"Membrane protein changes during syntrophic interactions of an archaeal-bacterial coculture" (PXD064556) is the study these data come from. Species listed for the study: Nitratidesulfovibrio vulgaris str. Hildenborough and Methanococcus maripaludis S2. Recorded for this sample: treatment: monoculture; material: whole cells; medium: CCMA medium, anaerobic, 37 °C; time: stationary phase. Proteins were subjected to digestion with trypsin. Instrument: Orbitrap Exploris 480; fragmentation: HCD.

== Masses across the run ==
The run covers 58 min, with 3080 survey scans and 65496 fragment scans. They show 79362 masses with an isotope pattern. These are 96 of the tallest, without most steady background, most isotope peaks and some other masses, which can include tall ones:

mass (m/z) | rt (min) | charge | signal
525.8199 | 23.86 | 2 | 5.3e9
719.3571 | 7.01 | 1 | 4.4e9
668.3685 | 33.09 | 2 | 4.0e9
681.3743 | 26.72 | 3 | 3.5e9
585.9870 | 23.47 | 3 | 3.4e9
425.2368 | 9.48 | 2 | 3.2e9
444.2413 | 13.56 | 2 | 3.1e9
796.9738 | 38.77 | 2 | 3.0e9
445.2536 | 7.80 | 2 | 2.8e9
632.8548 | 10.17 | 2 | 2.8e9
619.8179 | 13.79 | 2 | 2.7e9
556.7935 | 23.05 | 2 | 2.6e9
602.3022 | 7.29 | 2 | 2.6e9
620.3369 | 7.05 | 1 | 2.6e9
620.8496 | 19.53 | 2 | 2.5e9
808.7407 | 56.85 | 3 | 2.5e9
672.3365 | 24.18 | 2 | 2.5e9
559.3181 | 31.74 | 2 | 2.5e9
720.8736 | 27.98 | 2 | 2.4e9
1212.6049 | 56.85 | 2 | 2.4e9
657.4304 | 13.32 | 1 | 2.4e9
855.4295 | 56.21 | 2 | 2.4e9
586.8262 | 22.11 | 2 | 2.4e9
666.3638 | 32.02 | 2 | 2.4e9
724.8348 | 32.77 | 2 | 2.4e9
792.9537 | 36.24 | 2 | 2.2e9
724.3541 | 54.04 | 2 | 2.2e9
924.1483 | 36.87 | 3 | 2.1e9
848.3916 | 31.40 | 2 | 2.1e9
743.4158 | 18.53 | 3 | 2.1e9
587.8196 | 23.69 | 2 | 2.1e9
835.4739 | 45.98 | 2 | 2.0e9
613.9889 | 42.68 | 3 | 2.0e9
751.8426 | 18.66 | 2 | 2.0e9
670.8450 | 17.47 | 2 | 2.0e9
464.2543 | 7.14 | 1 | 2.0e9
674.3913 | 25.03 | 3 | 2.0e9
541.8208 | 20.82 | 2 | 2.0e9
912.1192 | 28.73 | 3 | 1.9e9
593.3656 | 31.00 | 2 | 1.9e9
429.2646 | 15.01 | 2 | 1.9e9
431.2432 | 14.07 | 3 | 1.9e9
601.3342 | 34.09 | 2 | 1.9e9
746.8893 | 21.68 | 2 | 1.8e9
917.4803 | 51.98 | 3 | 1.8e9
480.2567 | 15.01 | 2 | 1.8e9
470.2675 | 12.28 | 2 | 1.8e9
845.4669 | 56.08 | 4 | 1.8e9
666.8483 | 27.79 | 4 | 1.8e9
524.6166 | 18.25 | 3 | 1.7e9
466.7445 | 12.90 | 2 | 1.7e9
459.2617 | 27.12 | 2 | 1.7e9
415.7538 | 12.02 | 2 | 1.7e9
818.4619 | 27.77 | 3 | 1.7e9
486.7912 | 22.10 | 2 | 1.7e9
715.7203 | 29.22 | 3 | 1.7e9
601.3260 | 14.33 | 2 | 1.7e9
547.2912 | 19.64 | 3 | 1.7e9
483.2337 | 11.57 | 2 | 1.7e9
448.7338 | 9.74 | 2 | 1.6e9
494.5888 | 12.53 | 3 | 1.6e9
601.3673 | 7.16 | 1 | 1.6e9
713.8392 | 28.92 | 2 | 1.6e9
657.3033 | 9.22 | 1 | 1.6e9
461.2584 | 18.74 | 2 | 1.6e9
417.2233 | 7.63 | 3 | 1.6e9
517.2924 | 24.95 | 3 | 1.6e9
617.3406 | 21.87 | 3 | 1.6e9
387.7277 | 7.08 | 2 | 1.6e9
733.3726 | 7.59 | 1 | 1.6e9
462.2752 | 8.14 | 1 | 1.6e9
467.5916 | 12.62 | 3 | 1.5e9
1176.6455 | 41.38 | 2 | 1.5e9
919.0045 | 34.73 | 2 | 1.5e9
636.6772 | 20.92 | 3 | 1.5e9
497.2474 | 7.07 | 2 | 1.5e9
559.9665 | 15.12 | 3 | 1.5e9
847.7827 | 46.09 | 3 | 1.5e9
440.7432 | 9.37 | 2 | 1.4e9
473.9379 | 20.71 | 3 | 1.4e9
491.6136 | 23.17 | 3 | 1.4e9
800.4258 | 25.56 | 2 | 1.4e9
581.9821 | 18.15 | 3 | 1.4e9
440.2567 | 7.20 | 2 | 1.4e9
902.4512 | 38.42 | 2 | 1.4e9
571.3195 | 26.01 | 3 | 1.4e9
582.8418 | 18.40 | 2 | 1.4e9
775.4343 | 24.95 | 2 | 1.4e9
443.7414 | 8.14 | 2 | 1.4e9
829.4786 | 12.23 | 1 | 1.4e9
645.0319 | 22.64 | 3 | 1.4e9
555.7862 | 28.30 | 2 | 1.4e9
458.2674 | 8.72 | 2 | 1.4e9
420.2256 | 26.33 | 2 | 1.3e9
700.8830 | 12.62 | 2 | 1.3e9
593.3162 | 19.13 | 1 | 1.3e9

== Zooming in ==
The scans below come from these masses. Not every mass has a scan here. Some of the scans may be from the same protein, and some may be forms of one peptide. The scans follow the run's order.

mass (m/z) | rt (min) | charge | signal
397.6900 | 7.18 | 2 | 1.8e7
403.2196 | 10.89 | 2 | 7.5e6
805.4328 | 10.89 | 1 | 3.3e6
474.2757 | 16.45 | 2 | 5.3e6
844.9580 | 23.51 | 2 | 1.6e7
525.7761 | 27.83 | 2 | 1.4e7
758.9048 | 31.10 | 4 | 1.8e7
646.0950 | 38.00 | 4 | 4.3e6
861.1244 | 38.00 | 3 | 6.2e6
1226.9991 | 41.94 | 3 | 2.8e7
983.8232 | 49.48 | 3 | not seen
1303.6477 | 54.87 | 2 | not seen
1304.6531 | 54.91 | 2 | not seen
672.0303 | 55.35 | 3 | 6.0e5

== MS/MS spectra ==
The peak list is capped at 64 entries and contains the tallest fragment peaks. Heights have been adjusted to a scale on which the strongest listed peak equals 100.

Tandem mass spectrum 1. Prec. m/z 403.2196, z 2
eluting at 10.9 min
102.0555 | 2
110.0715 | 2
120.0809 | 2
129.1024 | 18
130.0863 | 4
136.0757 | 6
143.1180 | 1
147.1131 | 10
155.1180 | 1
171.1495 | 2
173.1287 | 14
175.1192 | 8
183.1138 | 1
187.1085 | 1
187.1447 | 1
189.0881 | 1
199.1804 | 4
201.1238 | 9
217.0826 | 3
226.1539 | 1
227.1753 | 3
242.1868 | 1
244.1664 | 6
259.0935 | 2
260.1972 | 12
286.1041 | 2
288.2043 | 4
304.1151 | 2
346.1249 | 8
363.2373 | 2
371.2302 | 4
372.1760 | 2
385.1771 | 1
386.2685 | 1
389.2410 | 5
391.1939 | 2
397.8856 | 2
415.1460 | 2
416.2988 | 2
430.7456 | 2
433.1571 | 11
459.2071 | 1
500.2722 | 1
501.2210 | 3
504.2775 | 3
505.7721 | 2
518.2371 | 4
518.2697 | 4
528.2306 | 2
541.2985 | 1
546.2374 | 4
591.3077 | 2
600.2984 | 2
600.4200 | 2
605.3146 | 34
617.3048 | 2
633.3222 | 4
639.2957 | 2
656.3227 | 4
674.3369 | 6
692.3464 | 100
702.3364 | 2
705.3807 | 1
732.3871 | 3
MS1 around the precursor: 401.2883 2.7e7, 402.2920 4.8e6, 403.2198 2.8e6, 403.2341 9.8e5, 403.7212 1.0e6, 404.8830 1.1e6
Fragment ions: 147.1131 y(1), 260.1972 y(2), 389.2410 y(3), 605.3146 y(5), 692.3464 y(6), 201.1238 b(2), 546.2374 b(5), 129.1024 y(1)-H2O, 130.0863 y(1)-NH3, 242.1868 y(2)-H2O, 371.2302 y(3)-H2O, 500.2722 y(4)-H2O, 674.3369 y(6)-H2O, 183.1138 b(2)-H2O, 528.2306 b(5)-H2O, 173.1287 a(2), 189.0881 int SE-CO, 217.0826 int SE, 259.0935 int EE, 286.1041 int SSE-H2O, 304.1151 int SSE, 346.1249 int SEE, 372.1760 int EEL, 433.1571 int SSEE, 459.2071 int SEEL, 102.0555 imm E
Rank 1: ISSEELK
P(correct): 85%
Also possible: another sequence or form - 15%

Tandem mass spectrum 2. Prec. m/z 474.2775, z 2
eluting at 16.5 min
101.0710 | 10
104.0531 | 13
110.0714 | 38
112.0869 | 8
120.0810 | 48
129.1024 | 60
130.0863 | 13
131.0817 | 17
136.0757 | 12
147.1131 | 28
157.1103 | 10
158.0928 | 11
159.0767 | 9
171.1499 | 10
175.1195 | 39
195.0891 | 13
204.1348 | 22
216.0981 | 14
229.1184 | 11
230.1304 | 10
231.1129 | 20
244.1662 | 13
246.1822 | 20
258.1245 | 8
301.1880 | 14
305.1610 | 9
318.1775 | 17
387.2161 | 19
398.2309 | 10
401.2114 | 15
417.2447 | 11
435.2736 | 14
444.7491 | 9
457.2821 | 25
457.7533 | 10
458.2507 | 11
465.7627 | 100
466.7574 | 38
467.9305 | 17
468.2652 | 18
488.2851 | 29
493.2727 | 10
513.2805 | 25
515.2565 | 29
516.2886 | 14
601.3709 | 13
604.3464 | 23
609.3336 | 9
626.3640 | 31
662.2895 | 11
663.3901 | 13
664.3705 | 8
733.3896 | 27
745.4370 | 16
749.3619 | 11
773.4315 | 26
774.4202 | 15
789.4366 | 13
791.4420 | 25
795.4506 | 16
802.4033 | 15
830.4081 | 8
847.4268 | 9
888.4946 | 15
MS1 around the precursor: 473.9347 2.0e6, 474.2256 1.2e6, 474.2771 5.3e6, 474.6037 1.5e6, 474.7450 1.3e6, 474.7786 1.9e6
Fragment ions: 175.1195 y(1), 435.2736 y(3), 663.3901 y(5), 791.4420 y(6), 513.2805 b(4), 626.3640 b(5), 773.4315 b(6), 387.2161 b(6)++, 157.1103 y(1)-H2O, 158.0928 y(1)-NH3, 305.1610 y(2)-NH3, 774.4202 y(6)-NH3, 609.3336 b(5)-NH3, 745.4370 a(6), 465.7627 prec-NH3++, 101.0710 imm Q, 112.0869 imm R-NH3, 120.0810 imm F
Rank 1: RQVELFR
P(correct): 98%
Probable second peptide in the scan: QFIVHGHIAVNGK, charge 3, m/z 473.93; its peaks: 147.1131 y(1), 204.1348 y(2), 318.1775 y(3), 417.2447 y(4), 488.2851 b(4), 601.3709 y(6), 795.4506 y(8)

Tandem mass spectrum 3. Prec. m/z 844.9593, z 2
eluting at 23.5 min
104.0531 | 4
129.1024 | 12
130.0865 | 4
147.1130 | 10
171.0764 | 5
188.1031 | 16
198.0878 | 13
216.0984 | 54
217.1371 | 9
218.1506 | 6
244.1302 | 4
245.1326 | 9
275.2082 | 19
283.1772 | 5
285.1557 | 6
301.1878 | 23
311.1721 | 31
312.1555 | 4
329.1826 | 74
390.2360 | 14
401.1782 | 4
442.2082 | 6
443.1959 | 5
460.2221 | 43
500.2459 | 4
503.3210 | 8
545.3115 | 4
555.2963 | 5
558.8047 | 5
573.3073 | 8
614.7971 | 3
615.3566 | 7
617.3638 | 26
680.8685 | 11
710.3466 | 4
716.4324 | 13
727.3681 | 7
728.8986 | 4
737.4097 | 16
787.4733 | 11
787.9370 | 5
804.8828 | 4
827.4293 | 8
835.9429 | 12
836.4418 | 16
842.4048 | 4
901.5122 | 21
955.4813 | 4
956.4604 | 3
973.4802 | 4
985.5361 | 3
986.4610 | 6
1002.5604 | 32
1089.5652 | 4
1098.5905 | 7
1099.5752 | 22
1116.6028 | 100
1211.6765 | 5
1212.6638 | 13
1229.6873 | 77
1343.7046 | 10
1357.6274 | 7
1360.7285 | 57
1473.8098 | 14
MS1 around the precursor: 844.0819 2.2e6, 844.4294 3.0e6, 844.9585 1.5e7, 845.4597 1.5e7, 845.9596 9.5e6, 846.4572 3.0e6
Fragment ions: 147.1130 y(1), 275.2082 y(2), 390.2360 y(3), 503.3210 y(4), 617.3638 y(5), 716.4324 y(6), 787.4733 y(7), 901.5122 y(8), 1002.5604 y(9), 1116.6028 y(10), 558.8047 y(10)++, 1229.6873 y(11), 1360.7285 y(12), 680.8685 y(12)++, 1473.8098 y(13), 737.4097 y(13)++, 787.9370 y(14)++, 216.0984 b(2), 329.1826 b(3), 460.2221 b(4), 573.3073 b(5), 973.4802 b(9), 129.1024 y(1)-H2O, 130.0865 y(1)-NH3, 985.5361 y(9)-NH3, 1098.5905 y(10)-H2O, 1099.5752 y(10)-NH3, 1211.6765 y(11)-H2O, 1212.6638 y(11)-NH3, 1343.7046 y(12)-NH3, 728.8986 y(13)-NH3++, 198.0878 b(2)-H2O, 311.1721 b(3)-H2O, 312.1555 b(3)-NH3, 442.2082 b(4)-H2O, 443.1959 b(4)-NH3, 555.2963 b(5)-H2O, 956.4604 b(9)-NH3, 188.1031 a(2), 301.1878 a(3), 545.3115 a(5), 835.9429 prec-H2O++, 836.4418 prec-NH3++, 217.1371 int LM-CO, 244.1302 int DK, 245.1326 int LM, 285.1557 int NAV, 401.1782 int NTNA, 104.0531 imm M
Rank 1: NTLMINTNAVNIDKK
P(correct): 50%
Also possible: NTLMINTNAVNLDKK - 50%

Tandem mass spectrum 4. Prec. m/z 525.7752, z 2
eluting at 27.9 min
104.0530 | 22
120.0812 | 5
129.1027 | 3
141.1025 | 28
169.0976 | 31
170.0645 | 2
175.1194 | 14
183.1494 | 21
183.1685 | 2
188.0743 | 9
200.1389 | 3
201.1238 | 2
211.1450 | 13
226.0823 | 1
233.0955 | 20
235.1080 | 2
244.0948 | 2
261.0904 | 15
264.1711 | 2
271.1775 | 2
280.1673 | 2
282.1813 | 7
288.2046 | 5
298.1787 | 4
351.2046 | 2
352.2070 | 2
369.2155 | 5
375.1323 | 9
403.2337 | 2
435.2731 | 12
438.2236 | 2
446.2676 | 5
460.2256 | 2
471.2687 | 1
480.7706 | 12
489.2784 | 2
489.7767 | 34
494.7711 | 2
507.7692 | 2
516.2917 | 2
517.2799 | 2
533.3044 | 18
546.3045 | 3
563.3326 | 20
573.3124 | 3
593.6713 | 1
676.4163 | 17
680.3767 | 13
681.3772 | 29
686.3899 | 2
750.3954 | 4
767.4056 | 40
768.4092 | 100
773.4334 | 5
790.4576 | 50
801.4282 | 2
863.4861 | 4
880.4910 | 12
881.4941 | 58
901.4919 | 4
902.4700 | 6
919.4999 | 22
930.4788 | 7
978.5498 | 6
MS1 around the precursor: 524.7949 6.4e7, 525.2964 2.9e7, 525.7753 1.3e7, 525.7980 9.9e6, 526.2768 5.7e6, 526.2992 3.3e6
Fragment ions: 175.1194 y(1), 288.2046 y(2), 435.2731 y(3), 563.3326 y(4), 676.4163 y(5), 790.4576 y(6), 919.4999 y(7), 261.0904 b(2), 375.1323 b(3), 271.1775 y(2)-NH3, 546.3045 y(4)-NH3, 773.4334 y(6)-NH3, 901.4919 y(7)-H2O, 902.4700 y(7)-NH3, 233.0955 a(2), 104.0530 imm M, 120.0812 imm F
Rank 1: MENLQFIR
P(correct): 99%

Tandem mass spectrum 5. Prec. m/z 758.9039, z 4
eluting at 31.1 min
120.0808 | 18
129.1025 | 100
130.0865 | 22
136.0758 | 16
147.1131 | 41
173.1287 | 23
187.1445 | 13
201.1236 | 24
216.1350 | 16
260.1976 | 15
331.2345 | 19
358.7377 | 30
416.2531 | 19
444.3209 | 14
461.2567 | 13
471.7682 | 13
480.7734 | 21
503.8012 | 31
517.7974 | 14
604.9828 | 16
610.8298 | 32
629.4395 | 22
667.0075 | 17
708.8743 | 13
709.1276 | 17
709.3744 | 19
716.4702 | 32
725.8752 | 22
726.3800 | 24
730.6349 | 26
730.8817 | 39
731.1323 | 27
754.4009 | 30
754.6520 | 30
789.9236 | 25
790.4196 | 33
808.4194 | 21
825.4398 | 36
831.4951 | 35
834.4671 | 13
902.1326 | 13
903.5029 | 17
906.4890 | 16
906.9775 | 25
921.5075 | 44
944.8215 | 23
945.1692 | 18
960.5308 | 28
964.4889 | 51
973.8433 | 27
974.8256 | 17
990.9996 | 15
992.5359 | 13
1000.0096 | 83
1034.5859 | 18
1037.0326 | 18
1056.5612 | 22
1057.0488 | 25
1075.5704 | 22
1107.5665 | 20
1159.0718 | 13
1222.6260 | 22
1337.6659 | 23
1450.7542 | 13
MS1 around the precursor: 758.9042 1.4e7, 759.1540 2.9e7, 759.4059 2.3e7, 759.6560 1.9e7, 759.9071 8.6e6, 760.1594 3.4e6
Fragment ions: 147.1131 y(1), 260.1976 y(2), 831.4951 y(8), 416.2531 y(8)++, 960.5308 y(9), 480.7734 y(9)++, 610.8298 y(11)++, 129.1025 y(1)-H2O, 130.0865 y(1)-NH3, 201.1236 y(4)-NH3++, 471.7682 y(9)-H2O++, 921.5075 b(8)-H2O, 754.4009 prec-H2O++++, 754.6520 prec-NH3++++, 120.0808 imm F
Rank 1: NIELIELNVDDFLGINM[+15.9949]IEGEVKGTLK
P(correct): 60%
Also possible: another sequence or form - 40%

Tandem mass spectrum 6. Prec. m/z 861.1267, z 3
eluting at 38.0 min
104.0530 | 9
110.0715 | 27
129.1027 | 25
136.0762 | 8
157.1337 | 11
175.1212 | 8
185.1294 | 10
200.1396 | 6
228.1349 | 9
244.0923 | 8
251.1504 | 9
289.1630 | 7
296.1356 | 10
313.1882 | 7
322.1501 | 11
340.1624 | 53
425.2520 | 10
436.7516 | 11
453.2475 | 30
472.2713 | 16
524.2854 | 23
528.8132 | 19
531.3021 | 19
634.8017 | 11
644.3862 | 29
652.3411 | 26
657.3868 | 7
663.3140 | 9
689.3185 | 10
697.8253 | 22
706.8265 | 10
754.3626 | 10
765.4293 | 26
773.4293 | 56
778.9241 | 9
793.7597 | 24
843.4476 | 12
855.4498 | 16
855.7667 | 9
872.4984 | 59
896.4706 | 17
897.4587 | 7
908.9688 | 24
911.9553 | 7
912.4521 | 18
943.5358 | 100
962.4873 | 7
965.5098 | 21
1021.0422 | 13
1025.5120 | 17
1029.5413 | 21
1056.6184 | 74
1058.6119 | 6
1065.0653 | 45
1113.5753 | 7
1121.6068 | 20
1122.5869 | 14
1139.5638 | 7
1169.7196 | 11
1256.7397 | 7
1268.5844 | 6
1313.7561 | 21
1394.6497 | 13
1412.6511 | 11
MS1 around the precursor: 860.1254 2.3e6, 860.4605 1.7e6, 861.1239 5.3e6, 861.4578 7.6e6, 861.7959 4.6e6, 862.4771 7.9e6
Fragment ions: 175.1212 y(1), 289.1630 y(2), 531.3021 y(4), 644.3862 y(5), 773.4293 y(6), 872.4984 y(7), 436.7516 y(7)++, 943.5358 y(8), 472.2713 y(8)++, 1056.6184 y(9), 528.8132 y(9)++, 1256.7397 y(11), 1313.7561 y(12), 657.3868 y(12)++, 778.9241 y(14)++, 843.4476 y(15)++, 908.9688 y(16)++, 965.5098 y(17)++, 1029.5413 y(18)++, 1065.0653 y(19)++, 1121.6068 y(20)++, 793.7597 y(21)+++, 340.1624 b(3), 453.2475 b(4), 524.2854 b(5), 652.3411 b(6), 765.4293 b(7), 896.4706 b(8), 1025.5120 b(9), 1139.5638 b(10), 634.8017 b(11)++, 663.3140 b(12)++, 1412.6511 b(13), 706.8265 b(13)++, 322.1501 b(3)-H2O, 1394.6497 b(13)-H2O, 697.8253 b(13)-H2O++, 754.3626 b(14)-H2O++, 425.2520 a(4), 855.4498 prec-NH3+++, 157.1337 int LA-CO, 185.1294 int LA, 200.1396 int IN-CO, 228.1349 int IN, 244.0923 int EN, 251.1504 int HL, 313.1882 int LAQ, 104.0530 imm M, 110.0715 imm H
Rank 1: TTHLAQLMENEGSILAVEINKNR
P(correct): 99%

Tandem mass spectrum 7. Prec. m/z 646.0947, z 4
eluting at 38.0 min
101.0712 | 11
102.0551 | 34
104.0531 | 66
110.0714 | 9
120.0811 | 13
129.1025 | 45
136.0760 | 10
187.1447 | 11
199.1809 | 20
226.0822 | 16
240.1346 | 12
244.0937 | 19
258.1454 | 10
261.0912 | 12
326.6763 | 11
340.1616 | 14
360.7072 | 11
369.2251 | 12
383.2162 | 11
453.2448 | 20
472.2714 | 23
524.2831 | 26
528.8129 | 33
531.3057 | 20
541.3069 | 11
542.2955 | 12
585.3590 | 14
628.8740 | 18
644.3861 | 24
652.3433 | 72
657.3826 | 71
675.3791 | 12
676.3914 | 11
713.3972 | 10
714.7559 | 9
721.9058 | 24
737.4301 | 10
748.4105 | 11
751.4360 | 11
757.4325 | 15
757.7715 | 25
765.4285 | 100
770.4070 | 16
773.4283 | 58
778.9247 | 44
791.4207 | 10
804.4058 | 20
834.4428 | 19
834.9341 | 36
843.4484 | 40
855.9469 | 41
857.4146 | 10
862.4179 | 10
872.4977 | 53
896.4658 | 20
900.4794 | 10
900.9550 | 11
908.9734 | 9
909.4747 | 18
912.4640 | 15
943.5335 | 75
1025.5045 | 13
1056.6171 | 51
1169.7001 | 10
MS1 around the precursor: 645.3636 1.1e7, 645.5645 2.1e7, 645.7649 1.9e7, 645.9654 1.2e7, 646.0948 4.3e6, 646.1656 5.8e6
Same neutral mass as scan 6, in a different charge state and at about the same time. The peaks in common include that scan's y(8), y(8)++, y(9), y(9)++, y(12)++, y(14)++, y(15)++ and y(16)++.
Fragment ions: 531.3057 y(4), 644.3861 y(5), 773.4283 y(6), 872.4977 y(7), 943.5335 y(8), 472.2714 y(8)++, 1056.6171 y(9), 528.8129 y(9)++, 1169.7001 y(10), 585.3590 y(10)++, 628.8740 y(11)++, 657.3826 y(12)++, 721.9058 y(13)++, 778.9247 y(14)++, 843.4484 y(15)++, 908.9734 y(16)++, 340.1616 b(3), 453.2448 b(4), 524.2831 b(5), 652.3433 b(6), 326.6763 b(6)++, 765.4285 b(7), 383.2162 b(7)++, 896.4658 b(8), 1025.5045 b(9), 713.3972 y(13)-NH3++, 770.4070 y(14)-NH3++, 834.4428 y(15)-H2O++, 834.9341 y(15)-NH3++, 748.4105 b(7)-NH3, 737.4301 a(7), 226.0822 int EN-H2O, 240.1346 int GSI-H2O, 244.0937 int EN, 258.1454 int GSI, 261.0912 int ME, 101.0712 imm Q, 102.0551 imm E, 104.0531 imm M, 110.0714 imm H, 909.4747 y(16)++ M+1
Rank 1: TTHLAQLMENEGSILAVEINKNR
P(correct): 99%

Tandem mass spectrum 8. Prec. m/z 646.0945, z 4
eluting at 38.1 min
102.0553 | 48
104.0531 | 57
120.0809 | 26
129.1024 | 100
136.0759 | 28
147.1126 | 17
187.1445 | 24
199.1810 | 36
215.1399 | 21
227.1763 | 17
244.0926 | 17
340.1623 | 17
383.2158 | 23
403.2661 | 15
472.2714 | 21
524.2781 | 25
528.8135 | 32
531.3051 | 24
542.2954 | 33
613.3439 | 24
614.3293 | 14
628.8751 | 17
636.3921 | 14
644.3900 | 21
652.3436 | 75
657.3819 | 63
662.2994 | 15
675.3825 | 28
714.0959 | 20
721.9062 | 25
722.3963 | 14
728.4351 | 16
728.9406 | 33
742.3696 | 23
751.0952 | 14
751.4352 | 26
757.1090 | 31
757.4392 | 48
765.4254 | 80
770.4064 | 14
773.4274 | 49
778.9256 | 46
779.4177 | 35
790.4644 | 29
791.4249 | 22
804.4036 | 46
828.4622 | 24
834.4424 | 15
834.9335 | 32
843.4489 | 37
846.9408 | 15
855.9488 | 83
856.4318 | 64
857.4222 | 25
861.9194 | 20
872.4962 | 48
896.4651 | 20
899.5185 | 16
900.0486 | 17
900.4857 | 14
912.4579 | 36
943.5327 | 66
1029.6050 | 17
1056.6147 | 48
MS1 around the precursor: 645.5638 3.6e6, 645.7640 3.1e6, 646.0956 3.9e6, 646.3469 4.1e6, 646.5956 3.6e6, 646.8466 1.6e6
Same precursor as scan 7 and at about the same time. Recurring here: that scan's y(8)++, y(9), y(9)++, y(11)++, y(12)++, y(13)++, y(14)++ and y(15)++.
Fragment ions: 531.3051 y(4), 644.3900 y(5), 773.4274 y(6), 872.4962 y(7), 943.5327 y(8), 472.2714 y(8)++, 1056.6147 y(9), 528.8135 y(9)++, 628.8751 y(11)++, 657.3819 y(12)++, 721.9062 y(13)++, 778.9256 y(14)++, 843.4489 y(15)++, 340.1623 b(3), 524.2781 b(5), 652.3436 b(6), 765.4254 b(7), 383.2158 b(7)++, 896.4651 b(8), 770.4064 y(14)-NH3++, 834.4424 y(15)-H2O++, 834.9335 y(15)-NH3++, 199.1810 int IL-CO, 227.1763 int IL, 244.0926 int EN, 102.0553 imm E, 104.0531 imm M
Rank 1: TTHLAQLMENEGSILAVEINKNR
P(correct): 99%

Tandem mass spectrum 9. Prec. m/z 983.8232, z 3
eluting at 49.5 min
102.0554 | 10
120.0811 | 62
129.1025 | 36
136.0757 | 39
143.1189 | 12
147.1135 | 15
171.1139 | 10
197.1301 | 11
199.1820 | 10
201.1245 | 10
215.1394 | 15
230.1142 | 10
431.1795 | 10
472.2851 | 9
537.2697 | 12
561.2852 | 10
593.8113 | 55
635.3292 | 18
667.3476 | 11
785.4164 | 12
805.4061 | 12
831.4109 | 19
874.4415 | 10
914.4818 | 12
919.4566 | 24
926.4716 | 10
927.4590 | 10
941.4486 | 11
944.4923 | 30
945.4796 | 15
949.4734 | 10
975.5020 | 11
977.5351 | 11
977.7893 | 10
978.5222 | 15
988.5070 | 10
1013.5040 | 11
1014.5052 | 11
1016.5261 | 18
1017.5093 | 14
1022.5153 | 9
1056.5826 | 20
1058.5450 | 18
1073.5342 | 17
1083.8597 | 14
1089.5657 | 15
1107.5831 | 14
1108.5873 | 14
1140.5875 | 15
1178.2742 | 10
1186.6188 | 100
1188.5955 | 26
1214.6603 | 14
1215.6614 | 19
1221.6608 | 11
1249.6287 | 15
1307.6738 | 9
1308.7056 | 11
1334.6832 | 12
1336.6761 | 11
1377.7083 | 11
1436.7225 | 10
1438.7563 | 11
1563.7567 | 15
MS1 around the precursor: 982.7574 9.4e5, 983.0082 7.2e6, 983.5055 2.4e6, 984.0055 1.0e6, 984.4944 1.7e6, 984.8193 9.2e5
Fragment ions: 147.1135 y(1), 561.2852 y(5), 805.4061 y(7), 919.4566 y(8), 1089.5657 y(10), 667.3476 y(12)++, 1563.7567 y(14), 831.4109 b(7), 944.4923 b(8), 1073.5342 b(9), 537.2697 b(9)++, 1186.6188 b(10), 593.8113 b(10)++, 129.1025 y(1)-H2O, 1107.5831 y(20)-H2O++, 926.4716 b(8)-H2O, 927.4590 b(8)-NH3, 635.3292 b(11)-H2O++, 143.1189 int GI-CO, 171.1139 int GI, 197.1301 int LT-H2O, 201.1245 int TV, 215.1394 int LT, 431.1795 int TVDD, 102.0554 imm E, 120.0811 imm F
Rank 1: TNKNMELIELTVDDFPGINMIEGEVK
P(correct): 90%

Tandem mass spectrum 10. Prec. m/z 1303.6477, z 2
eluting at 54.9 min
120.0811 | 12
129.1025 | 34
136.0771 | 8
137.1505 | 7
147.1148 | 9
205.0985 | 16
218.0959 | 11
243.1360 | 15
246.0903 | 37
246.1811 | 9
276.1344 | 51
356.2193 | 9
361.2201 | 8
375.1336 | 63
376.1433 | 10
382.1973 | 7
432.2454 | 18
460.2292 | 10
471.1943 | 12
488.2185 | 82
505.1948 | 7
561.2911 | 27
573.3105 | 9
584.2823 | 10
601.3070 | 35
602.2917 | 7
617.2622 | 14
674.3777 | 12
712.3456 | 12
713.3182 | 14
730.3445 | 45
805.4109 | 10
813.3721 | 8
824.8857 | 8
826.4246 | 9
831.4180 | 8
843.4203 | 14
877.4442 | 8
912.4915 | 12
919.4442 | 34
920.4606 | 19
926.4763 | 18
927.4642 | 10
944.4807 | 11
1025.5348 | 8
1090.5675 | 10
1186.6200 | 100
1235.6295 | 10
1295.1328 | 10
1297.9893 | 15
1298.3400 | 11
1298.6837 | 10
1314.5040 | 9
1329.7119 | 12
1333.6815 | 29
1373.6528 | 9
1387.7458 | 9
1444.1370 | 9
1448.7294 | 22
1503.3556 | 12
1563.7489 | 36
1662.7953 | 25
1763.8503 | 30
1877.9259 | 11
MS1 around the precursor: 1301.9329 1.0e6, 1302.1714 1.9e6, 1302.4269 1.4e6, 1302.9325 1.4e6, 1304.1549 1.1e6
Compared with scan 9, this peptide measures about 343.17 Da lighter. The peaks in common include that scan's y(1), y(5), y(7), y(8) and y(14).
Fragment ions: 147.1148 y(1), 246.1811 y(2), 432.2454 y(4), 561.2911 y(5), 674.3777 y(6), 805.4109 y(7), 919.4442 y(8), 1186.6200 y(11), 1333.6815 y(12), 1448.7294 y(13), 1563.7489 y(14), 1662.7953 y(15), 1763.8503 y(16), 246.0903 b(2), 375.1336 b(3), 488.2185 b(4), 601.3070 b(5), 730.3445 b(6), 843.4203 b(7), 944.4807 b(8), 129.1025 y(1)-H2O, 471.1943 b(4)-NH3, 584.2823 b(5)-NH3, 712.3456 b(6)-H2O, 713.3182 b(6)-NH3, 926.4763 b(8)-H2O, 927.4642 b(8)-NH3, 1025.5348 b(9)-H2O, 218.0959 a(2), 573.3105 a(5), 1295.1328 prec-NH3++, 243.1360 int EL, 356.2193 int ELI, 120.0811 imm F
Rank 1: NMELIELTVDDFPGINMIEGEVK
P(correct): 99%

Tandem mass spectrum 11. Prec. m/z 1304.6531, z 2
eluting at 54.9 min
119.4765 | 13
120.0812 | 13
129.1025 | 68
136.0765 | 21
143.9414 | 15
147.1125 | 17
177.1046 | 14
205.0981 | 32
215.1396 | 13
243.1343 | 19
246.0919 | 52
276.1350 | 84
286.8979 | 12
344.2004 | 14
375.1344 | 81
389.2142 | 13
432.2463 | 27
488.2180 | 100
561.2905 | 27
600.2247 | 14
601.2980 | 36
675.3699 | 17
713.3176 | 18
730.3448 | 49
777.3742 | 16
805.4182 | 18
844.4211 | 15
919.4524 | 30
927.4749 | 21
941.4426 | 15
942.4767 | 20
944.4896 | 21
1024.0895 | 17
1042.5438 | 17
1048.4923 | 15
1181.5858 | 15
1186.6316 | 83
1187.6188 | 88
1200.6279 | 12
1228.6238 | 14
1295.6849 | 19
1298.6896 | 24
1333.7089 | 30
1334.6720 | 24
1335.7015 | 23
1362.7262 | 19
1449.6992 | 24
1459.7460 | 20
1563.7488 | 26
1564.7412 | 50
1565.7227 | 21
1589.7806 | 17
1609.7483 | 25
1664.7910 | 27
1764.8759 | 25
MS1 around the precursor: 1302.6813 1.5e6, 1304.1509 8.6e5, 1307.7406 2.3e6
Fragment ions: 147.1125 y(1), 432.2463 y(4), 561.2905 y(5), 805.4182 y(7), 1187.6188 y(11), 1334.6720 y(12), 1449.6992 y(13), 1564.7412 y(14), 1181.5858 y(21)++, 246.0919 b(2), 375.1344 b(3), 488.2180 b(4), 601.2980 b(5), 730.3448 b(6), 944.4896 b(8), 129.1025 y(1)-H2O, 713.3176 b(6)-NH3, 215.1396 int LT, 243.1343 int EL, 120.0812 imm F
Rank 1: NMELIELTVDDFPGIN[+0.9840]MIEGEVK via the M+1 peak
P(correct): 50%
Also possible: NMELIELTVDDFPGINMIEGEVK via the M+2 peak - 40%

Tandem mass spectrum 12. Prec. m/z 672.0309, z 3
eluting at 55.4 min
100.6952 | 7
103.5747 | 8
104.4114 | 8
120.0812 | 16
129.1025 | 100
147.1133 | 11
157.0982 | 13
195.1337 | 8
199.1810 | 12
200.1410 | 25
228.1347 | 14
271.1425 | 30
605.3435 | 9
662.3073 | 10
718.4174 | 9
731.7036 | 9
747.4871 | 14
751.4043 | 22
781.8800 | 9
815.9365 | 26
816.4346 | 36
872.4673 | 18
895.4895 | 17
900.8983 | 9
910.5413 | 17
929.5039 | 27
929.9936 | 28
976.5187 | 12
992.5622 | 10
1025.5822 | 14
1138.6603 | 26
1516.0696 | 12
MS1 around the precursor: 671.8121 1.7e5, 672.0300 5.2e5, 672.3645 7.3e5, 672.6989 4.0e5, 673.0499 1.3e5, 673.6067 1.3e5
Fragment ions: 147.1133 y(1), 747.4871 y(6), 910.5413 y(7), 1025.5822 y(8), 1138.6603 y(9), 751.4043 y(12)++, 815.9365 y(13)++, 872.4673 y(14)++, 929.5039 y(15)++, 157.0982 b(2), 271.1425 b(3), 129.1025 a(2), 200.1410 int NL-CO, 228.1347 int NL, 120.0812 imm F, 816.4346 y(13)++ M+1
Rank 1: GVNLEDTFLDYVFRVVK
P(correct): 99%

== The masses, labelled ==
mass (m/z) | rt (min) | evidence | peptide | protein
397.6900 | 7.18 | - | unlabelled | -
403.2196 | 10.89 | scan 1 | ISSEELK | NOL1/NOP2/sun family putative RNA methylase (A0A7J9NU54)
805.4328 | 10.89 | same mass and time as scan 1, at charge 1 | ISSEELK | NOL1/NOP2/sun family putative RNA methylase (A0A7J9NU54)
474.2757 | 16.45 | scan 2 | RQVELFR | NOL1/NOP2/sun family putative RNA methylase (A0A7J9NU54)
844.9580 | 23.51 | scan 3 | NTLMINTNAVNIDKK (I or L uncertain) | NOL1/NOP2/sun family putative RNA methylase (A0A7J9NU54)
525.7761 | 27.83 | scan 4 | MENLQFIR | NOL1/NOP2/sun family putative RNA methylase (A0A7J9NU54)
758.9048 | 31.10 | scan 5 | NIELIELNVDDFLGINM[+15.9949]IEGEVKGTLK (uncertain) | a variant or close relative of NOL1/NOP2/sun family putative RNA methylase (A0A7J9NU54), if the peptide is right
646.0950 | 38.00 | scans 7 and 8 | TTHLAQLMENEGSILAVEINKNR | NOL1/NOP2/sun family putative RNA methylase (A0A7J9NU54)
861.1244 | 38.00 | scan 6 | TTHLAQLMENEGSILAVEINKNR | NOL1/NOP2/sun family putative RNA methylase (A0A7J9NU54)
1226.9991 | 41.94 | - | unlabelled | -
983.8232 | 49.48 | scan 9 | TNKNMELIELTVDDFPGINMIEGEVK | NOL1/NOP2/sun family putative RNA methylase (A0A7J9NU54)
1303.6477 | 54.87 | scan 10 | NMELIELTVDDFPGINMIEGEVK | NOL1/NOP2/sun family putative RNA methylase (A0A7J9NU54)
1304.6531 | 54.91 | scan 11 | NMELIELTVDDFPGIN[+0.9840]MIEGEVK via the M+1 peak (uncertain) | NOL1/NOP2/sun family putative RNA methylase (A0A7J9NU54)
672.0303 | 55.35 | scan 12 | GVNLEDTFLDYVFRVVK | NOL1/NOP2/sun family putative RNA methylase (A0A7J9NU54)

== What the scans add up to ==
- Scans 1, 2, 3, 4, 6, 7, 8, 9, 10, 11 and 12: 8 peptides of NOL1/NOP2/sun family putative RNA methylase (HNP88_001205, A0A7J9NU54). These scans cover residues 1-8, 14-20, 27-43, 92-114, 129-143, 178-184 and 218-243 of its 265 residues. Scan 5 may belong here too.